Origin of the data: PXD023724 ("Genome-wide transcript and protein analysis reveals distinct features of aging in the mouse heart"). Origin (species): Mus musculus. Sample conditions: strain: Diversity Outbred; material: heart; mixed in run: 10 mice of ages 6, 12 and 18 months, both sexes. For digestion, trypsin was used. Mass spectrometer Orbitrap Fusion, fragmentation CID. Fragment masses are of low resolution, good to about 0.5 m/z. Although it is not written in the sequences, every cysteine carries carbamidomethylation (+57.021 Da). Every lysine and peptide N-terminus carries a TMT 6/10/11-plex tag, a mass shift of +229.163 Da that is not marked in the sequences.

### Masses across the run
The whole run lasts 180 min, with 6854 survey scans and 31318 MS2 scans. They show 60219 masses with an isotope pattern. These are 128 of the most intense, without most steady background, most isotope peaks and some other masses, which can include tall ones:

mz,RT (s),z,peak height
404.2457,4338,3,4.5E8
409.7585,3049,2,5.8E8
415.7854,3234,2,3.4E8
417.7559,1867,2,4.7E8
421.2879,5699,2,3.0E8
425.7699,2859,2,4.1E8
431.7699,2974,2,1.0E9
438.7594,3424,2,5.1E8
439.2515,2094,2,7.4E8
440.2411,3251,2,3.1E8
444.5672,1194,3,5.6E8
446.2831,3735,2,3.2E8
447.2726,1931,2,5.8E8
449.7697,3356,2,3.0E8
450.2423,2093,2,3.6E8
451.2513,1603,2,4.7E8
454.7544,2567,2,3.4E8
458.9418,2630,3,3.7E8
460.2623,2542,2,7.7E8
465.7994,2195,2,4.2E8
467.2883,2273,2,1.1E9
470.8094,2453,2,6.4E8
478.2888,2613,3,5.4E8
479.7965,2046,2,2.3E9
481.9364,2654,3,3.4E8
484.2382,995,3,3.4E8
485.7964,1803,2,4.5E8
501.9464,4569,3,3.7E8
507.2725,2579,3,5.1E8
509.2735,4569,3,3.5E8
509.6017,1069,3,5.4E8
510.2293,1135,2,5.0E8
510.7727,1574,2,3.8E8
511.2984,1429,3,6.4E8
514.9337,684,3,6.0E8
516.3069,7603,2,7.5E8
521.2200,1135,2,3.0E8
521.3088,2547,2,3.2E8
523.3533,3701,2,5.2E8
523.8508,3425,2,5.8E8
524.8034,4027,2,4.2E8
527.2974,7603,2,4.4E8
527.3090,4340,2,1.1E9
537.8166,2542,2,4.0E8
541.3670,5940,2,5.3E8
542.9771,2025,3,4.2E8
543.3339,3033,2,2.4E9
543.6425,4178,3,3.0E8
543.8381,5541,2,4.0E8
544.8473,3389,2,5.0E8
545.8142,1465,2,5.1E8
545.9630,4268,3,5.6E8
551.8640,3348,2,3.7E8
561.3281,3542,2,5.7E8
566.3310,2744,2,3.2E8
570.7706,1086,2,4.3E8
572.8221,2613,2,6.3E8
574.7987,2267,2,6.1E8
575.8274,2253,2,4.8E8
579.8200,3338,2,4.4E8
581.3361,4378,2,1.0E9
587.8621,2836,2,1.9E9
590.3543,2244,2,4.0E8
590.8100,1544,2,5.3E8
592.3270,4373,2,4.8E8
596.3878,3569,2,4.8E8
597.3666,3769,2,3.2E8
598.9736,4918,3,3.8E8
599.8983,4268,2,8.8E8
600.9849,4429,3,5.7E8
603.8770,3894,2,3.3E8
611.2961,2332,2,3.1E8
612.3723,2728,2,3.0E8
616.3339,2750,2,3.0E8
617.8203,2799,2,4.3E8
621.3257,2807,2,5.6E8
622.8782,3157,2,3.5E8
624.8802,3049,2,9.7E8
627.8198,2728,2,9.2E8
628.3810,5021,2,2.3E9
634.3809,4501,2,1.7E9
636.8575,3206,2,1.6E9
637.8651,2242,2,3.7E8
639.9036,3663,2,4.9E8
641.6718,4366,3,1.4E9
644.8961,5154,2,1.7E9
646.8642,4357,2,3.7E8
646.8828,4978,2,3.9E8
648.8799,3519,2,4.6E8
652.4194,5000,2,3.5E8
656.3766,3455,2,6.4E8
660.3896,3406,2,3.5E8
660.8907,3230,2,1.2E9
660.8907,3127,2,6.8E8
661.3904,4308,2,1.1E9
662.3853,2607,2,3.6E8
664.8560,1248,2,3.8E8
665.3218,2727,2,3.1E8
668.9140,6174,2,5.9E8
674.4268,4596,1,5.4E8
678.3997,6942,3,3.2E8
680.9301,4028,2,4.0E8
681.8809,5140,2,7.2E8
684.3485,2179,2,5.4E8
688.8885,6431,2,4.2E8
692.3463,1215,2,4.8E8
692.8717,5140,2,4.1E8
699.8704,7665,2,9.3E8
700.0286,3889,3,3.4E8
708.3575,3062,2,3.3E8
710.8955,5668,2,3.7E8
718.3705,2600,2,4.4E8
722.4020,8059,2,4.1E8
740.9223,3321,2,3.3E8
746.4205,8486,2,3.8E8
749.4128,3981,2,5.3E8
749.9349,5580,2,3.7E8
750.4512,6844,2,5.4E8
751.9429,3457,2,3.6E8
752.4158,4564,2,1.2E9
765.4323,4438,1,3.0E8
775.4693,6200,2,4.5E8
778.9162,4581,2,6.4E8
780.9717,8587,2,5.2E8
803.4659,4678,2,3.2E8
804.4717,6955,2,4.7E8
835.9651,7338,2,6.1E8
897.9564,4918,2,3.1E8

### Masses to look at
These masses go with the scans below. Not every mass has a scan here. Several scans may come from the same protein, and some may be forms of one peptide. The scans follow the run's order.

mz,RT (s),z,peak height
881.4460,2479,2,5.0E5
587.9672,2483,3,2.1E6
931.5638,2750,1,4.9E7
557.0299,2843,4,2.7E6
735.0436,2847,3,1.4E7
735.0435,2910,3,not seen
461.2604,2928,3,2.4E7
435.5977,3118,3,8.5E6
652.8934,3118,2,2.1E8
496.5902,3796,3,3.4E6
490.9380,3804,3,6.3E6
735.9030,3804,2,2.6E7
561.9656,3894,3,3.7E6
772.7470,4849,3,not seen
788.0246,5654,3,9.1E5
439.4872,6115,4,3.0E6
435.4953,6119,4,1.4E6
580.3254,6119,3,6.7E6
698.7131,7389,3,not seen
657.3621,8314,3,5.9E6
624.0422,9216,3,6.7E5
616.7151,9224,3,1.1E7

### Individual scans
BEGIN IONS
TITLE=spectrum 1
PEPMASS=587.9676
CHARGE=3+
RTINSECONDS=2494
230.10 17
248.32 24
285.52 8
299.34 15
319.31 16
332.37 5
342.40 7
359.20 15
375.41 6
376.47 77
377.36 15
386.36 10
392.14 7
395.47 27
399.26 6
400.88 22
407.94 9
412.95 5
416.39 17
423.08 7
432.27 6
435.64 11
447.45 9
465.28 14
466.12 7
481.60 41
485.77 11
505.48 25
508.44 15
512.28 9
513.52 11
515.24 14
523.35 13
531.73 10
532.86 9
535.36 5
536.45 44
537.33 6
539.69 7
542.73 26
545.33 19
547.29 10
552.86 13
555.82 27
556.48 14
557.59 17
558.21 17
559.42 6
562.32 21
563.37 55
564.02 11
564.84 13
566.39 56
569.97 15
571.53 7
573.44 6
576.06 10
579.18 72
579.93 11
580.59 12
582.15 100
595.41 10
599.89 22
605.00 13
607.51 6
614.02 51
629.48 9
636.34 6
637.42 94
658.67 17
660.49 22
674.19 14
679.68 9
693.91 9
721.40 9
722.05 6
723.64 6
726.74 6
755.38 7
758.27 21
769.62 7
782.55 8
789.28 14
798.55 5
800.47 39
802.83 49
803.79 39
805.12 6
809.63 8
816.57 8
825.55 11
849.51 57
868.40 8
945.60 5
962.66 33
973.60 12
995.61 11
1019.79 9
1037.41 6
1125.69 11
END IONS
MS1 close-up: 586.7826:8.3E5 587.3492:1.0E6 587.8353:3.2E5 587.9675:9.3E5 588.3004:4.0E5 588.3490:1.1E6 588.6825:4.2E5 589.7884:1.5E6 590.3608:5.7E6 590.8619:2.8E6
Explained peaks: 376.47 [y1]; 536.45 [y2]; 637.42 [y3]; 319.31 [y3^2]; 800.47 [y4]; 400.88 [y4^2]; 579.18 [y8^2]; 535.36 [b3]; 721.40 [b5]; 849.51 [b7]; 962.66 [b8]; 481.60 [b8^2]; 1125.69 [b9]; 563.37 [b9^2]; 614.02 [b10^2]; 693.91 [b11^2]; 782.55 [y4-H2O]; 582.15 [precursor-H2O^3]; 377.36 [y1+i]; 537.33 [y2+i]
Rank 1: ASM(ox)ADAGLYTCK
Confidence: firm, 99%
Source protein: Titin (Ttn, A2ASS6)

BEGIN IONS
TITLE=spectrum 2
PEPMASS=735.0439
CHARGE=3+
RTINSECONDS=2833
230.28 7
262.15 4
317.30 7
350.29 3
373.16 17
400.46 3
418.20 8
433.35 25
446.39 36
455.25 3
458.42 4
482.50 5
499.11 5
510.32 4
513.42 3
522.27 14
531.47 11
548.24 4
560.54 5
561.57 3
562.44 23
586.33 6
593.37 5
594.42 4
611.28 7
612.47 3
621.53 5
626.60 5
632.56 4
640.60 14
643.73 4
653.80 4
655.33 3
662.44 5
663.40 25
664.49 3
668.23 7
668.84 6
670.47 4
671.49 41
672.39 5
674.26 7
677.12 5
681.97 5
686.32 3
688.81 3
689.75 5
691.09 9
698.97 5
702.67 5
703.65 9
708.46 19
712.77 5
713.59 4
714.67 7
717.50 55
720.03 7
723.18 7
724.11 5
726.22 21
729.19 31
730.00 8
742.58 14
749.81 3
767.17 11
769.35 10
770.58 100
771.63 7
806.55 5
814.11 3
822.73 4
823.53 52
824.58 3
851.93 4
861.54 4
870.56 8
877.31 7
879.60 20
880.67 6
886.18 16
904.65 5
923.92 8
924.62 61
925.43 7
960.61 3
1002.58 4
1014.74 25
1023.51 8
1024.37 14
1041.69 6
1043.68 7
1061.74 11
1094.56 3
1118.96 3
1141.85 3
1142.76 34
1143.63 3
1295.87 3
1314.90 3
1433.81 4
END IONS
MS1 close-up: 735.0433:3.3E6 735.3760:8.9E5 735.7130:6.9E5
Explained peaks: 433.35 [y2]; 562.44 [y3]; 663.40 [y4]; 823.53 [y5]; 924.62 [y6]; 1061.74 [y7]; 531.47 [y7^2]; 1433.81 [y10]; 717.50 [y10^2]; 767.17 [y11^2]; 879.60 [y13^2]; 317.30 [b1]; 446.39 [b2]; 671.49 [b4]; 770.58 [b5]; 1014.74 [b7]; 1142.76 [b8]; 640.60 [b9^2]; 691.09 [b10^2]; 886.18 [b13^2]; 806.55 [y5-NH3]; 1043.68 [y7-H2O]; 708.46 [y10-H2O^2]; 870.56 [y13-H2O^2]; 742.58 [a5]; 729.19 [precursor-H2O^3]; 664.49 [y4+i]; 672.39 [b4+i]; 771.63 [b5+i]; 824.58 [y5+i]; 925.43 [y6+i]; 1143.63 [b8+i]
Rank 1: SEPQVPFQHTCTEGK
Confidence: firm, 99%
Source protein: Titin (Ttn, A2ASS6)

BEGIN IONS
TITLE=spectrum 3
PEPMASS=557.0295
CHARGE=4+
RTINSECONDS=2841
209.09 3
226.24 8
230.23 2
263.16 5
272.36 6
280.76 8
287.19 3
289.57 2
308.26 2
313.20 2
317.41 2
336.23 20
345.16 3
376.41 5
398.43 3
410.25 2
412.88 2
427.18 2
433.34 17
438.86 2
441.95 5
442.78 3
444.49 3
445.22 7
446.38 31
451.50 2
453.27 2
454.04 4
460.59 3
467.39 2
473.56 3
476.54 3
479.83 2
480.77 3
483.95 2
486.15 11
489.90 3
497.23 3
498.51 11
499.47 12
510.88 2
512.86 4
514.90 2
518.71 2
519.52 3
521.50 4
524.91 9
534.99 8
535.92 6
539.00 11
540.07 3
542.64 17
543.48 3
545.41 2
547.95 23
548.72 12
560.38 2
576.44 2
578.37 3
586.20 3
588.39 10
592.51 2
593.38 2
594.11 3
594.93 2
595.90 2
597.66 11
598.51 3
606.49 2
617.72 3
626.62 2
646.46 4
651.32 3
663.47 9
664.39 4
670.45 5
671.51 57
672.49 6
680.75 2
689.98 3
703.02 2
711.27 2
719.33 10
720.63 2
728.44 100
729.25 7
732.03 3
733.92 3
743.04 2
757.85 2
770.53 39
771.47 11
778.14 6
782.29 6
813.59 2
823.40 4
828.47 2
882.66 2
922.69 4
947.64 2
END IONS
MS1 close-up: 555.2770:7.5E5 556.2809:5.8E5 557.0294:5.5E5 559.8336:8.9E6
Explained peaks: none
Rank 1: unknown

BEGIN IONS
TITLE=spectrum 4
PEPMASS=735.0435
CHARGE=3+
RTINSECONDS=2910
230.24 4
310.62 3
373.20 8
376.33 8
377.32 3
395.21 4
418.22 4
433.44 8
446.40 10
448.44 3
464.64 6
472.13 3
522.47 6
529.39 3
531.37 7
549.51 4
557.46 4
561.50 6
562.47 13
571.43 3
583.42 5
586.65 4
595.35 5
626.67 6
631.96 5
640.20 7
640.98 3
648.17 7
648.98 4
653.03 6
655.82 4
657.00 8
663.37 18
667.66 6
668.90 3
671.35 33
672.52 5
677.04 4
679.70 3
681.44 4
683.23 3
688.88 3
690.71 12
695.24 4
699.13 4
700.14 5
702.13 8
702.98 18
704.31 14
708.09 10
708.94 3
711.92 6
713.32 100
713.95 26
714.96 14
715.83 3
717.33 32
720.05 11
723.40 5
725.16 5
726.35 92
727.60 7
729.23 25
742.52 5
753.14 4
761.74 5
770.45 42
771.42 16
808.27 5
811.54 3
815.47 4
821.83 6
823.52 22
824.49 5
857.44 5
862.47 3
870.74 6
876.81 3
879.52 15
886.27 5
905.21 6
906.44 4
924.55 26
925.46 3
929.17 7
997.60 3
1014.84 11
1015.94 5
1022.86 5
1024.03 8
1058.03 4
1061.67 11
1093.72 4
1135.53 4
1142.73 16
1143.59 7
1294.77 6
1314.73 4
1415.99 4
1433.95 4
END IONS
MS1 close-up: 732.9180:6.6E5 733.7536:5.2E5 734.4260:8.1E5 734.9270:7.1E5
Same precursor as scan 2. Recurring here: that scan's y4, y5, y6, y7, y7^2, y10, y10^2 and y13^2.
Explained peaks: 376.33 [y1]; 433.44 [y2]; 562.47 [y3]; 663.37 [y4]; 823.52 [y5]; 924.55 [y6]; 1061.67 [y7]; 531.37 [y7^2]; 595.35 [y8^2]; 1433.95 [y10]; 717.33 [y10^2]; 879.52 [y13^2]; 446.40 [b2]; 671.35 [b4]; 770.45 [b5]; 1142.73 [b8]; 690.71 [b10^2]; 729.23 [precursor-H2O^3]; 672.52 [b4+i]; 771.42 [b5+i]; 824.49 [y5+i]; 925.46 [y6+i]; 1143.59 [b8+i]
Rank 1: SEPQVPFQHTCTEGK
Confidence: firm, 99%
Source protein: Titin (Ttn, A2ASS6)

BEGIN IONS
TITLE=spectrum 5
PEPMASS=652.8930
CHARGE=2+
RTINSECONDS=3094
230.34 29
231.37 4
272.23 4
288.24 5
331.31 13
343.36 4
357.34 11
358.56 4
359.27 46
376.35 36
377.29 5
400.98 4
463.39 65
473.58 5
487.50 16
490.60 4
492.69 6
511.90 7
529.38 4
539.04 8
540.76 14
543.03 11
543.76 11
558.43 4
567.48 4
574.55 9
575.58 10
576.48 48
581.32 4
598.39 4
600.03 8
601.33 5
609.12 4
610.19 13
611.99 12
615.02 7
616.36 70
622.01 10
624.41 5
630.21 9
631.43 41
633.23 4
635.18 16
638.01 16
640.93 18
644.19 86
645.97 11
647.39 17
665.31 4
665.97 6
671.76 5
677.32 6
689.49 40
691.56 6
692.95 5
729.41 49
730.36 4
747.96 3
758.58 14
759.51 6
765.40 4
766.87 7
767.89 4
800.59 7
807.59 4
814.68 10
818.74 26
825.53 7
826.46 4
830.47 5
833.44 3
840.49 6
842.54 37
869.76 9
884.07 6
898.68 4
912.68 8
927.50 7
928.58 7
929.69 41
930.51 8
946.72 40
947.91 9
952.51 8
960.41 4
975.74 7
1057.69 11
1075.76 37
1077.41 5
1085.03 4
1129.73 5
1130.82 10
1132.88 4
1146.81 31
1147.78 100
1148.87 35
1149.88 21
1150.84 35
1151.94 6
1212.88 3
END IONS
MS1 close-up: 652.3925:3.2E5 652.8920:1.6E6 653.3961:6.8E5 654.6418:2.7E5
Explained peaks: 376.35 [y1]; 463.39 [y2]; 576.48 [y3]; 689.49 [y4]; 818.74 [y5]; 946.72 [y6]; 359.27 [b1]; 487.50 [b2]; 616.36 [b3]; 729.41 [b4]; 842.54 [b5]; 929.69 [b6]; 558.43 [y3-H2O]; 800.59 [y5-H2O]; 928.58 [y6-H2O]; 598.39 [b3-H2O]; 825.53 [b5-NH3]; 331.31 [a1]; 644.19 [precursor-H2O^2]; 377.29 [y1+i]; 730.36 [b4+i]; 826.46 [b5-NH3+i]; 930.51 [b6+i]; 947.91 [y6+i]
Rank 1: EQELLSK
Confidence: firm, 99%
Source protein: Titin (Ttn, A2ASS6)

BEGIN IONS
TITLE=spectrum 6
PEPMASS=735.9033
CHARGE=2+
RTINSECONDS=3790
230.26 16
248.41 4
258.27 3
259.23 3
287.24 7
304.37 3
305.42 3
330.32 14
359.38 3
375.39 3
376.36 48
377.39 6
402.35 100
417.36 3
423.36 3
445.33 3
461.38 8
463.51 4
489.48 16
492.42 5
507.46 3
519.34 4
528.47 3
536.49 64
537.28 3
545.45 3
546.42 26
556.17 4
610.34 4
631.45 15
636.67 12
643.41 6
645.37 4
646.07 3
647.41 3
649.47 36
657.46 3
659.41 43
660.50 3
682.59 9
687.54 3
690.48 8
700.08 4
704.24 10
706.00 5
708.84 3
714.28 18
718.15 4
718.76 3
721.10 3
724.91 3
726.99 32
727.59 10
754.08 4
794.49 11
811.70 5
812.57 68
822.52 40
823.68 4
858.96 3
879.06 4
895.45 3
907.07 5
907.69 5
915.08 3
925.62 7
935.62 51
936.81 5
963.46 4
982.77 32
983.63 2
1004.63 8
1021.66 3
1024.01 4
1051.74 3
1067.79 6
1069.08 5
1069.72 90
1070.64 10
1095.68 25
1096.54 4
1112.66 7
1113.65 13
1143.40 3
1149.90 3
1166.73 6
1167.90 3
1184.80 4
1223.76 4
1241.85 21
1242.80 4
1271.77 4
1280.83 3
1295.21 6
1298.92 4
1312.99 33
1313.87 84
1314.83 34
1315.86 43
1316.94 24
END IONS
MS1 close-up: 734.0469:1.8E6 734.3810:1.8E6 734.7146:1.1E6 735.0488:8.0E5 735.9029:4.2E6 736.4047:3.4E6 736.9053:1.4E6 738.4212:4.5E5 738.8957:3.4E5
Explained peaks: 376.36 [y1]; 536.49 [y2]; 649.47 [y3]; 812.57 [y4]; 925.62 [y5]; 982.77 [y6]; 1069.72 [y7]; 1184.80 [y8]; 287.24 [b1]; 402.35 [b2]; 489.48 [b3]; 546.42 [b4]; 659.41 [b5]; 822.52 [b6]; 935.62 [b7]; 1095.68 [b8]; 359.38 [y1-NH3]; 1051.74 [y7-H2O]; 1166.73 [y8-H2O]; 528.47 [b4-H2O]; 259.23 [a1]; 461.38 [a3]; 631.45 [a5 or y3-H2O]; 794.49 [a6 or y4-H2O]; 726.99 [precursor-H2O^2]; 377.39 [y1+i]; 660.50 [b5+i]; 823.68 [b6+i]; 936.81 [b7+i]; 983.63 [y6+i]; 1070.64 [y7+i]; 1096.54 [b8+i]; 1167.90 [y8-H2O+i]
Rank 1: GDSGLYLCK
Confidence: firm, 99%
Source protein: Titin (Ttn, A2ASS6)

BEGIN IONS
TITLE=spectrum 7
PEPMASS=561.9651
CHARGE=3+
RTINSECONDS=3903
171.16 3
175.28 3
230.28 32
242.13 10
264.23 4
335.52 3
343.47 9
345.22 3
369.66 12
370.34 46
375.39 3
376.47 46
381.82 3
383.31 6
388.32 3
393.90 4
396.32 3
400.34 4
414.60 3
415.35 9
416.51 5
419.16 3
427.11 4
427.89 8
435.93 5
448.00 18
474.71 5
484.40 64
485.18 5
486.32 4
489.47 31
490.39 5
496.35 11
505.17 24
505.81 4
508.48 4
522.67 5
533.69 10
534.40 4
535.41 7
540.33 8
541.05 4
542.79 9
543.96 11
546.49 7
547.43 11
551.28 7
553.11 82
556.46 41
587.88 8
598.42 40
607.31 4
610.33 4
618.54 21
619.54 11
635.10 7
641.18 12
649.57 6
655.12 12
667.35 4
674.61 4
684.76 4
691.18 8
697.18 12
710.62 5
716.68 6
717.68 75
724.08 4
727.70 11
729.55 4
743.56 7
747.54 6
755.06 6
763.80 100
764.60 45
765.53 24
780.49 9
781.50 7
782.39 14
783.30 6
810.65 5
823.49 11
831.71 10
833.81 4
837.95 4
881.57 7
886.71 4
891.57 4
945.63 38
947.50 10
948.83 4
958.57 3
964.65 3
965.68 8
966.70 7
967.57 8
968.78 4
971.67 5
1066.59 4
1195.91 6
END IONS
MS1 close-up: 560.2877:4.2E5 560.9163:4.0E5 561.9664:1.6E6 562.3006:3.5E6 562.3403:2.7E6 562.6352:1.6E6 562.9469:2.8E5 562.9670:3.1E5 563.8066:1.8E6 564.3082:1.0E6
Explained peaks: 376.47 [y1]; 489.47 [y2]; 618.54 [y3]; 717.68 [y4]; 427.89 [y5^2]; 553.11 [y7^2]; 369.66 [y7^3]; 635.10 [y8^2]; 967.57 [b5]; 484.40 [b5^2]; 1066.59 [b6]; 533.69 [b6^2]; 598.42 [b7^2]; 655.12 [b8^2]; 556.46 [precursor-H2O^3]; 490.39 [y2+i]; 619.54 [y3+i]
Rank 1: WYHNDVELK and a sodium ion in place of a proton (+21.982 Da), position not fixed by the fragments
Confidence: good, 90%
Source protein: Titin (Ttn, A2ASS6)

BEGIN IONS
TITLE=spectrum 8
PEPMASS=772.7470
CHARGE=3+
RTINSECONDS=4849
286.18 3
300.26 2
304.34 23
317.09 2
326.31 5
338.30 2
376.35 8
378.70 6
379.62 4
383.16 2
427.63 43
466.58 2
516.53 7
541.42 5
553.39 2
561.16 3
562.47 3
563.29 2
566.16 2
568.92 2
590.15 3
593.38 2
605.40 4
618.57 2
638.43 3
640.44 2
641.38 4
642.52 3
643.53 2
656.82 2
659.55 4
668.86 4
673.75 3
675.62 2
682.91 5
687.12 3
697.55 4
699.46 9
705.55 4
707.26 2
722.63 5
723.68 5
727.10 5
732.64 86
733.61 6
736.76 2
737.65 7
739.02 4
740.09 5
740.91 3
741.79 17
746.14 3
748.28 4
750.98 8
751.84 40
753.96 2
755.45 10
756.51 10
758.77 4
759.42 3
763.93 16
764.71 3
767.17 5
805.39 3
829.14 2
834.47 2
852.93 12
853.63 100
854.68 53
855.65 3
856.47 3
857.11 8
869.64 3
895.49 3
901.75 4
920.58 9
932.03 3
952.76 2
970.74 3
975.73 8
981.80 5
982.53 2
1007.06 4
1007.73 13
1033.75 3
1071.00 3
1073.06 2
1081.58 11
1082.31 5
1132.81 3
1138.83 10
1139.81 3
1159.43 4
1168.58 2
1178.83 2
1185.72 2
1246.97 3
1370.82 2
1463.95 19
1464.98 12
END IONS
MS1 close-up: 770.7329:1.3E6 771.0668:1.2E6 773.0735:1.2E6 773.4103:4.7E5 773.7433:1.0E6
Explained peaks: 376.35 [y1]; 562.47 [y2]; 659.55 [y3]; 853.63 [y5]; 427.63 [y5^2]; 1178.83 [y8]; 590.15 [y8^2]; 1138.83 [b9]; 1463.95 [b12]; 732.64 [b12^2]; 920.58 [y15-H2O^2]; 1081.58 [b8 or y7]; 854.68 [y5+i]; 1139.81 [b9+i]; 1464.98 [b12+i]
Rank 1: TQTTTM(ox)ATGPEVPPPWK
Confidence: firm, 99%
Source protein: Titin (Ttn, A2ASS6)

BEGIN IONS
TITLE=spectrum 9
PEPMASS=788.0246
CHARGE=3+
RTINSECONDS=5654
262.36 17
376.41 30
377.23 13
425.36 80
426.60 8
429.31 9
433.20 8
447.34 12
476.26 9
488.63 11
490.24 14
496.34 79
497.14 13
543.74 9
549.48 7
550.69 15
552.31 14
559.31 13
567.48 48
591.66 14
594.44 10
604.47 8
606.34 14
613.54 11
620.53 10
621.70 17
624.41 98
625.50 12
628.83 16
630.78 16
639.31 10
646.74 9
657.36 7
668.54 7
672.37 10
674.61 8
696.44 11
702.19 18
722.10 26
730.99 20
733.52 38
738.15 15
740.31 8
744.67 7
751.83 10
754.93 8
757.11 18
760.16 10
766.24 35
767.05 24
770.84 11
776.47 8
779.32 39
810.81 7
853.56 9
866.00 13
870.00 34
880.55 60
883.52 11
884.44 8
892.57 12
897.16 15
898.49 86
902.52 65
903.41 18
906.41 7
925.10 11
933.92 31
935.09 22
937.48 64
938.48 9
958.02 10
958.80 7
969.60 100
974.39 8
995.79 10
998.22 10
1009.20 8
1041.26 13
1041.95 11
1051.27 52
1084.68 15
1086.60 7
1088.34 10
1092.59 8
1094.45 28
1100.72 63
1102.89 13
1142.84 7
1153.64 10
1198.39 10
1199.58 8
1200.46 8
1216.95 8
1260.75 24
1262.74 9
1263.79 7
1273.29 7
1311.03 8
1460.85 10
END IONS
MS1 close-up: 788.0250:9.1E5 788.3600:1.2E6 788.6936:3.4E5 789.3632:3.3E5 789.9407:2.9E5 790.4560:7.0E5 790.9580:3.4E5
Explained peaks: 262.36 [y2]; 425.36 [y3]; 496.34 [y4]; 567.48 [y5]; 624.41 [y6]; 902.52 [y8]; 1262.74 [y11]; 604.47 [b3]; 733.52 [b4]; 880.55 [b5]; 1100.72 [b7]; 1260.75 [b8]; 674.61 [b9^2]; 1460.85 [b10]; 730.99 [b10^2]; 870.00 [b12^2]; 898.49 [b13^2]; 933.92 [b14^2]; 969.60 [b15^2]; 1051.27 [b16^2]; 549.48 [y5-H2O]; 722.10 [b10-H2O^2]; 925.10 [b14-H2O^2]; 497.14 [y4+i]; 625.50 [y6+i]; 903.41 [y8+i]; 1263.79 [y11+i]
Rank 1: M(ox)INEFGYCSLDYGAAYSR
Confidence: firm, 99%
Source protein: Titin (Ttn, A2ASS6)

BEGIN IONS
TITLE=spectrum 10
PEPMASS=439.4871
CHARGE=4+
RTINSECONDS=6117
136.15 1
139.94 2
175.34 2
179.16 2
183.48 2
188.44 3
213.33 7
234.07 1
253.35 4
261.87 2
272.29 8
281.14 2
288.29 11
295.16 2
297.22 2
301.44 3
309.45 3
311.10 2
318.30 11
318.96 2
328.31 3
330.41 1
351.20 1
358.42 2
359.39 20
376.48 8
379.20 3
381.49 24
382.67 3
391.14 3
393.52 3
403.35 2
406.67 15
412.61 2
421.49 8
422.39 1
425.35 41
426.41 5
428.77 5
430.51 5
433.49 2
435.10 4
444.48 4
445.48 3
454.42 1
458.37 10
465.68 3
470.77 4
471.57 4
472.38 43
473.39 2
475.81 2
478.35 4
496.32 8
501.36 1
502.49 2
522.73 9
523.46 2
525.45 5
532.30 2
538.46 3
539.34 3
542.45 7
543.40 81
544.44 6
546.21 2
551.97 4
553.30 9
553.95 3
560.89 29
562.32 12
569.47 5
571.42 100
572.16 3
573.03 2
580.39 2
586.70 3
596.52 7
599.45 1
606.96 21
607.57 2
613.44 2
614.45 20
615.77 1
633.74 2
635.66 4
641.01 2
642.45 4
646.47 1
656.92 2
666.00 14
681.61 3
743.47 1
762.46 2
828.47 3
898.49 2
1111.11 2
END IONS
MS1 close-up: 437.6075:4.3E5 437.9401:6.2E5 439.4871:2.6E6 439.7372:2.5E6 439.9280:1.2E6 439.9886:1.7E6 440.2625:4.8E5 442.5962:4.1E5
Explained peaks: 288.29 [y2]; 425.35 [y3]; 538.46 [y4]; 318.30 [y5^2]; 458.37 [y7^2]; 522.73 [y8^2]; 571.42 [y9^2]; 381.49 [y9^3]; 606.96 [y10^2]; 642.45 [y11^2]; 359.39 [b1]; 472.38 [b2]; 543.40 [b3]; 272.29 [b3^2]; 614.45 [b4]; 560.89 [b8^2]; 666.00 [b10^2]; 562.32 [y9-H2O^2]; 525.45 [b3-H2O]; 596.52 [b4-H2O]; 426.41 [y3+i]; 473.39 [b2+i]; 544.44 [b3+i]
Rank 1: EIAAPELEPLHLR and a calcium ion in place of two protons (+37.947 Da), position not fixed by the fragments
Confidence: good, 90%
Source protein: Titin (Ttn, A2ASS6)

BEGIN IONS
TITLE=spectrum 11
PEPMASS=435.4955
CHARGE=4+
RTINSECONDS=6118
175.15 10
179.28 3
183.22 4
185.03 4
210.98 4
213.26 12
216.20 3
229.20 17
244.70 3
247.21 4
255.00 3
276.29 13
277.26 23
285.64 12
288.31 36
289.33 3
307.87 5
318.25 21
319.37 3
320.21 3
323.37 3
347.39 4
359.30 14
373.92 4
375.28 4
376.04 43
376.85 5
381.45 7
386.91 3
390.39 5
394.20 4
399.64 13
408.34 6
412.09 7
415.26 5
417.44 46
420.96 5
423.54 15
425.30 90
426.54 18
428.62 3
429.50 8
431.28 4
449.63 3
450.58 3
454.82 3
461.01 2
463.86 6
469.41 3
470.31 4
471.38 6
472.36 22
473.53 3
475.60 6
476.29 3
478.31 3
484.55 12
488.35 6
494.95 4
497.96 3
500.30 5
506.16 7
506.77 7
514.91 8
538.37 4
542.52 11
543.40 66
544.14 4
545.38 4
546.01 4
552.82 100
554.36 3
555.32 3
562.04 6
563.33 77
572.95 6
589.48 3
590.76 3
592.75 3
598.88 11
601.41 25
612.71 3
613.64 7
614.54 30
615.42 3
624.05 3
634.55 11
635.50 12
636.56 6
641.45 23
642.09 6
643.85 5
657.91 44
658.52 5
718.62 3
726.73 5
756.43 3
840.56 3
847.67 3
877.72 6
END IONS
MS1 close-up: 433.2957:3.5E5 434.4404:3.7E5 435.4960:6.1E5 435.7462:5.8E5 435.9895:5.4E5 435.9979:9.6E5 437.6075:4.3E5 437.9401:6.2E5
Relative to scan 10, the neutral mass is about 15.97 Da lighter. Shared peaks include scan 10's b1, b2, b3, b4, y2, y3, y4 and y5^2. Shifted by that mass, divided by the ion's charge: scan 10's b8^2 to 552.82, b10^2 to 657.91, y9^2 to 563.33, y9^3 to 376.04, y10^2 to 598.88.
Explained peaks: 175.15 [y1]; 288.31 [y2]; 425.30 [y3]; 213.26 [y3^2]; 538.37 [y4]; 635.50 [y5]; 318.25 [y5^2]; 563.33 [y9^2]; 376.04 [y9^3]; 598.88 [y10^2]; 399.64 [y10^3]; 634.55 [y11^2]; 359.30 [b1]; 472.36 [b2]; 543.40 [b3]; 614.54 [b4]; 552.82 [b8^2]; 601.41 [b9^2]; 657.91 [b10^2]; 423.54 [y11^3 or b6-NH3^2]; 473.53 [b2+i]; 615.42 [b4+i]; 636.56 [y5+i]
Rank 1: EIAAPELEPLHLR, carrying a sodium ion in place of a proton (+21.982 Da) at an undetermined site
Confidence: good, 90%
Source protein: Titin (Ttn, A2ASS6)

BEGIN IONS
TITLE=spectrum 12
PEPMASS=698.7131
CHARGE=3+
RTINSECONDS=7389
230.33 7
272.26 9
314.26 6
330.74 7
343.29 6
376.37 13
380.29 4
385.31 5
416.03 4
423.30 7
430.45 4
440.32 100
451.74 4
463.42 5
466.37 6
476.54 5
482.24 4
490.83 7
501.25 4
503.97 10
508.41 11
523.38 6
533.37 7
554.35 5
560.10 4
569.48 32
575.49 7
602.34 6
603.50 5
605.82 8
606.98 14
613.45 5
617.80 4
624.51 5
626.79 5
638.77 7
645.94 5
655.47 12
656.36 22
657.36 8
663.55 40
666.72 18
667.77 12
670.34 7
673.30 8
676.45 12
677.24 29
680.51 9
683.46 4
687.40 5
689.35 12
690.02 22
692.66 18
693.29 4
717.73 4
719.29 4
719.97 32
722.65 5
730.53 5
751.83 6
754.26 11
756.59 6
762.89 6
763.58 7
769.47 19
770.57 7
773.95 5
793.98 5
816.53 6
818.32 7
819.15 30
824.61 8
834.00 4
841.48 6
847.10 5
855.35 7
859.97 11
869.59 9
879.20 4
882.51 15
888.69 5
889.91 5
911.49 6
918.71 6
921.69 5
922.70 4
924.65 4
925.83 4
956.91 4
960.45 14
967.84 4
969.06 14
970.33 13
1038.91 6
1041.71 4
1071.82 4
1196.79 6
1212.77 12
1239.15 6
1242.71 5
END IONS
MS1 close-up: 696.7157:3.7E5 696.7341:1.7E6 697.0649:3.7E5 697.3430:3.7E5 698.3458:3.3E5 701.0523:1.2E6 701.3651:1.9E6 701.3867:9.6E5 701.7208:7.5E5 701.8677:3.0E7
Explained peaks: 569.48 [y5]; 656.36 [y6]; 769.47 [y7]; 882.51 [y8]; 613.45 [y11^2]; 554.35 [b3]; 869.59 [b6]; 1212.77 [b9]; 606.98 [b9^2]; 663.55 [b10^2]; 719.97 [b11^2]; 960.45 [b16^2]; 440.32 [y4 or b2]; 819.15 [b13-H2O^2 or y15-H2O^2]; 692.66 [precursor-H2O^3]; 657.36 [y6+i]; 770.57 [y7+i]
Rank 1: LPNAN(deam)ETLELLSEPPAR
Confidence: fair, 70%
Runners-up: LPN(deam)ANETLELLSEPPAR [speculative, 25%]
The fragments leave the site open.
Source protein: Titin (Ttn, A2ASS6)

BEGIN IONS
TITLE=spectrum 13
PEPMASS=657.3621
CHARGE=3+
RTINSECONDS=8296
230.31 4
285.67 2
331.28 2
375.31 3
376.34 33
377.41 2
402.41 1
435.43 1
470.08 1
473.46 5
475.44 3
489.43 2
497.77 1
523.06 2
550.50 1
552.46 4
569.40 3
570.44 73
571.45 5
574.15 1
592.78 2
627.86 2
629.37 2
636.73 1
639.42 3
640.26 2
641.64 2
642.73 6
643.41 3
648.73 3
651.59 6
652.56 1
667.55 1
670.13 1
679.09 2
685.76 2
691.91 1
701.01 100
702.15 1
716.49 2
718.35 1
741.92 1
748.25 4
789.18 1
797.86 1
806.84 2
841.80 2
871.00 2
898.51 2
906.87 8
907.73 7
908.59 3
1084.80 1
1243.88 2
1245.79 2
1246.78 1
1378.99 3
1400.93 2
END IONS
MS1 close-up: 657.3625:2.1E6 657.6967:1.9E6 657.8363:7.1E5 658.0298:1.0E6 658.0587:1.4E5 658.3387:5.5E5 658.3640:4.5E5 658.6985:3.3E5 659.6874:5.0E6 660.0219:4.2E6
Explained peaks: none
Rank 1: no peptide assigned

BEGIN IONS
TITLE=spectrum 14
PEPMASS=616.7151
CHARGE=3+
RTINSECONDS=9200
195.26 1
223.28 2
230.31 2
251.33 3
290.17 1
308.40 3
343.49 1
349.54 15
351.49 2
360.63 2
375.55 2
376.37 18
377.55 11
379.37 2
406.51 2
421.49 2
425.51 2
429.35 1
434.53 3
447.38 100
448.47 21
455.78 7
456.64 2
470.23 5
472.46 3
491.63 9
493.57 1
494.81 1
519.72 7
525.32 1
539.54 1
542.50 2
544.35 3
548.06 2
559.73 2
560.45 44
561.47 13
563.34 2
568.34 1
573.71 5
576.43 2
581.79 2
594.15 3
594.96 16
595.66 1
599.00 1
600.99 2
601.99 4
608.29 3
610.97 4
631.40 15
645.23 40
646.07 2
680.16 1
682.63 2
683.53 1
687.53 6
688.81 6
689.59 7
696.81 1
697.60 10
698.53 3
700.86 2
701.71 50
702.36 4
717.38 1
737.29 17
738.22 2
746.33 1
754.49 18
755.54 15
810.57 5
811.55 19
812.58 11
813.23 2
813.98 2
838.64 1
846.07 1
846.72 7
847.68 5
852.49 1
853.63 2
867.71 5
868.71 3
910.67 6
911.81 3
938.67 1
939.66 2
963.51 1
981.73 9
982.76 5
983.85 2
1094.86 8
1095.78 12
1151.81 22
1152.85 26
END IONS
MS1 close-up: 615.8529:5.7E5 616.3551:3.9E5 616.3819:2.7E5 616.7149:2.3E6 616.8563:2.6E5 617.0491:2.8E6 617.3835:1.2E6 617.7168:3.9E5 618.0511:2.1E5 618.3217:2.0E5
Explained peaks: 376.37 [y1]; 447.38 [y2]; 560.45 [y3]; 697.60 [y4]; 349.54 [y4^2]; 754.49 [y5]; 867.71 [y6]; 434.53 [y6^2]; 472.46 [b2]; 811.55 [b5]; 910.67 [b6]; 455.78 [b6^2]; 981.73 [b7]; 491.63 [b7^2]; 1094.86 [b8]; 548.06 [b8^2]; 1151.81 [b9]; 645.23 [b10^2]; 701.71 [b11^2]; 737.29 [b12^2]; 631.40 [y10-H2O^2]; 448.47 [y2+i]; 561.47 [y3+i]; 698.53 [y4+i]; 812.58 [b5+i]; 868.71 [y6+i]; 911.81 [b6+i]; 982.76 [b7+i]
Rank 1: IEPLEVALGHLAK
Confidence: firm, 99%
Source protein: Titin (Ttn, A2ASS6)

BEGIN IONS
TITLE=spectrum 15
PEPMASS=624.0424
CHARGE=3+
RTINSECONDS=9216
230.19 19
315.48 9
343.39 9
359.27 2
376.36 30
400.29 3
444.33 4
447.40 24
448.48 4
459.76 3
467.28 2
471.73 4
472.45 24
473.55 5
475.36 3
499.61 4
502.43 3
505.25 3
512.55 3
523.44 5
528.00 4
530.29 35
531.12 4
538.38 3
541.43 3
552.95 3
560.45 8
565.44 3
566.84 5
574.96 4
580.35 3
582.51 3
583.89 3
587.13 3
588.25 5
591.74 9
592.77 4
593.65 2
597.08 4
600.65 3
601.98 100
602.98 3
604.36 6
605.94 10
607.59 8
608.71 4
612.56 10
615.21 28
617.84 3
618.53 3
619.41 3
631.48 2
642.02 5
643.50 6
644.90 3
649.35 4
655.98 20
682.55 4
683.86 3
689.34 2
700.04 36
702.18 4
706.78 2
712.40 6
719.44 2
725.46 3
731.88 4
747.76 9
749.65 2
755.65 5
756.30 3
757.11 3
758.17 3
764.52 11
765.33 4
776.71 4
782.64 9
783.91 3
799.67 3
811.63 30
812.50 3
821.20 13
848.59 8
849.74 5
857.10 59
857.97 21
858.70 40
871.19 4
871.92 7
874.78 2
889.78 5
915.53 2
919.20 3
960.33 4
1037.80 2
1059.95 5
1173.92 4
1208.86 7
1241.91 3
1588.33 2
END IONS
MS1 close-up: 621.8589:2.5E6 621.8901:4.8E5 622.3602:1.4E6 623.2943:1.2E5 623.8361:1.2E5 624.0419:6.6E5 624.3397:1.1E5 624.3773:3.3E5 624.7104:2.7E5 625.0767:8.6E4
Explained peaks: none
Rank 1: none found

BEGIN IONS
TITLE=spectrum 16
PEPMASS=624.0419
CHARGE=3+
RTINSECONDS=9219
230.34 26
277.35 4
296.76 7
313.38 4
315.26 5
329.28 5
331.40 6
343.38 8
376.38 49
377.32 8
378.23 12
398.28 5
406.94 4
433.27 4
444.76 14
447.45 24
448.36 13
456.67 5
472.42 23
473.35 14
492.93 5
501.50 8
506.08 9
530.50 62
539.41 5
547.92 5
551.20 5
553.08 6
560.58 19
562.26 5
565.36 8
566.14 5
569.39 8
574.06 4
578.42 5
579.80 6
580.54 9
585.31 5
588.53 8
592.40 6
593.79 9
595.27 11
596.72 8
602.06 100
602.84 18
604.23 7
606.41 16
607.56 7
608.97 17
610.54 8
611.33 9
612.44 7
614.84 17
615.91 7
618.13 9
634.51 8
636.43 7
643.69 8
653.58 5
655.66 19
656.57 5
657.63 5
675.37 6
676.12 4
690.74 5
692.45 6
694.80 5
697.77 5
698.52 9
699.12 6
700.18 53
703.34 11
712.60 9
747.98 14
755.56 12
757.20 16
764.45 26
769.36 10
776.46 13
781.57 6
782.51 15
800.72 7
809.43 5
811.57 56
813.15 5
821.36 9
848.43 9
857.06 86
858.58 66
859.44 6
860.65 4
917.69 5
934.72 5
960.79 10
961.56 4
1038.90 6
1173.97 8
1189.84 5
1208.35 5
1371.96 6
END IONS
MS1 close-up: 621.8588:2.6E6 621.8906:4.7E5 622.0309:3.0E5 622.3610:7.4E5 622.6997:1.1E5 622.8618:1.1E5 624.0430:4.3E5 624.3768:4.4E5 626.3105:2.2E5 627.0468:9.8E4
Explained peaks: none
Rank 1: no peptide assigned

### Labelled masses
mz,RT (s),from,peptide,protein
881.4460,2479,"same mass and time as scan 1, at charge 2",ASM(ox)ADAGLYTCK,Ttn
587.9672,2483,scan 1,ASM(ox)ADAGLYTCK,Ttn
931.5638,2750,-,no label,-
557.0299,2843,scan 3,no label,-
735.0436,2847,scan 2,SEPQVPFQHTCTEGK,Ttn
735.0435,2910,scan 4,SEPQVPFQHTCTEGK,Ttn
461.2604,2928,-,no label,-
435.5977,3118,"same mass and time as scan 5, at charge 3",EQELLSK,Ttn
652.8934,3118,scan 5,EQELLSK,Ttn
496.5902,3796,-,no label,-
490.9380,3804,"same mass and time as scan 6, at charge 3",GDSGLYLCK,Ttn
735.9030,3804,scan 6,GDSGLYLCK,Ttn
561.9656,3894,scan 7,"WYHNDVELK, carrying a sodium ion in place of a proton (+21.982 Da) at an undetermined site",Ttn
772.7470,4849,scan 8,TQTTTM(ox)ATGPEVPPPWK,Ttn
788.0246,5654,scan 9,M(ox)INEFGYCSLDYGAAYSR,Ttn
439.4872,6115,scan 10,"EIAAPELEPLHLR plus a calcium ion in place of two protons (+37.947 Da), site not determined",Ttn
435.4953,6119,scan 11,"EIAAPELEPLHLR, carrying a sodium ion in place of a proton (+21.982 Da) at an undetermined site",Ttn
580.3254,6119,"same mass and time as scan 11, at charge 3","EIAAPELEPLHLR, carrying a sodium ion in place of a proton (+21.982 Da) at an undetermined site",Ttn
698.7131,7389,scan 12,LPNAN(deam)ETLELLSEPPAR (site uncertain),Ttn
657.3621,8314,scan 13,no label,-
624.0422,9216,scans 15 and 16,no label,-
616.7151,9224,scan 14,IEPLEVALGHLAK,Ttn

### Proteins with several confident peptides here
- Scans 1, 2, 4, 5, 6, 7, 8, 9, 10, 11, 12 and 14: 10 peptides of Titin (Ttn, A2ASS6). These scans cover residues 329-345, 1677-1689, 1759-1776, 2305-2313, 3480-3496, 3691-3699, 3952-3966, 4038-4044, 4350-4362 and 9200-9211 of its 35213 residues.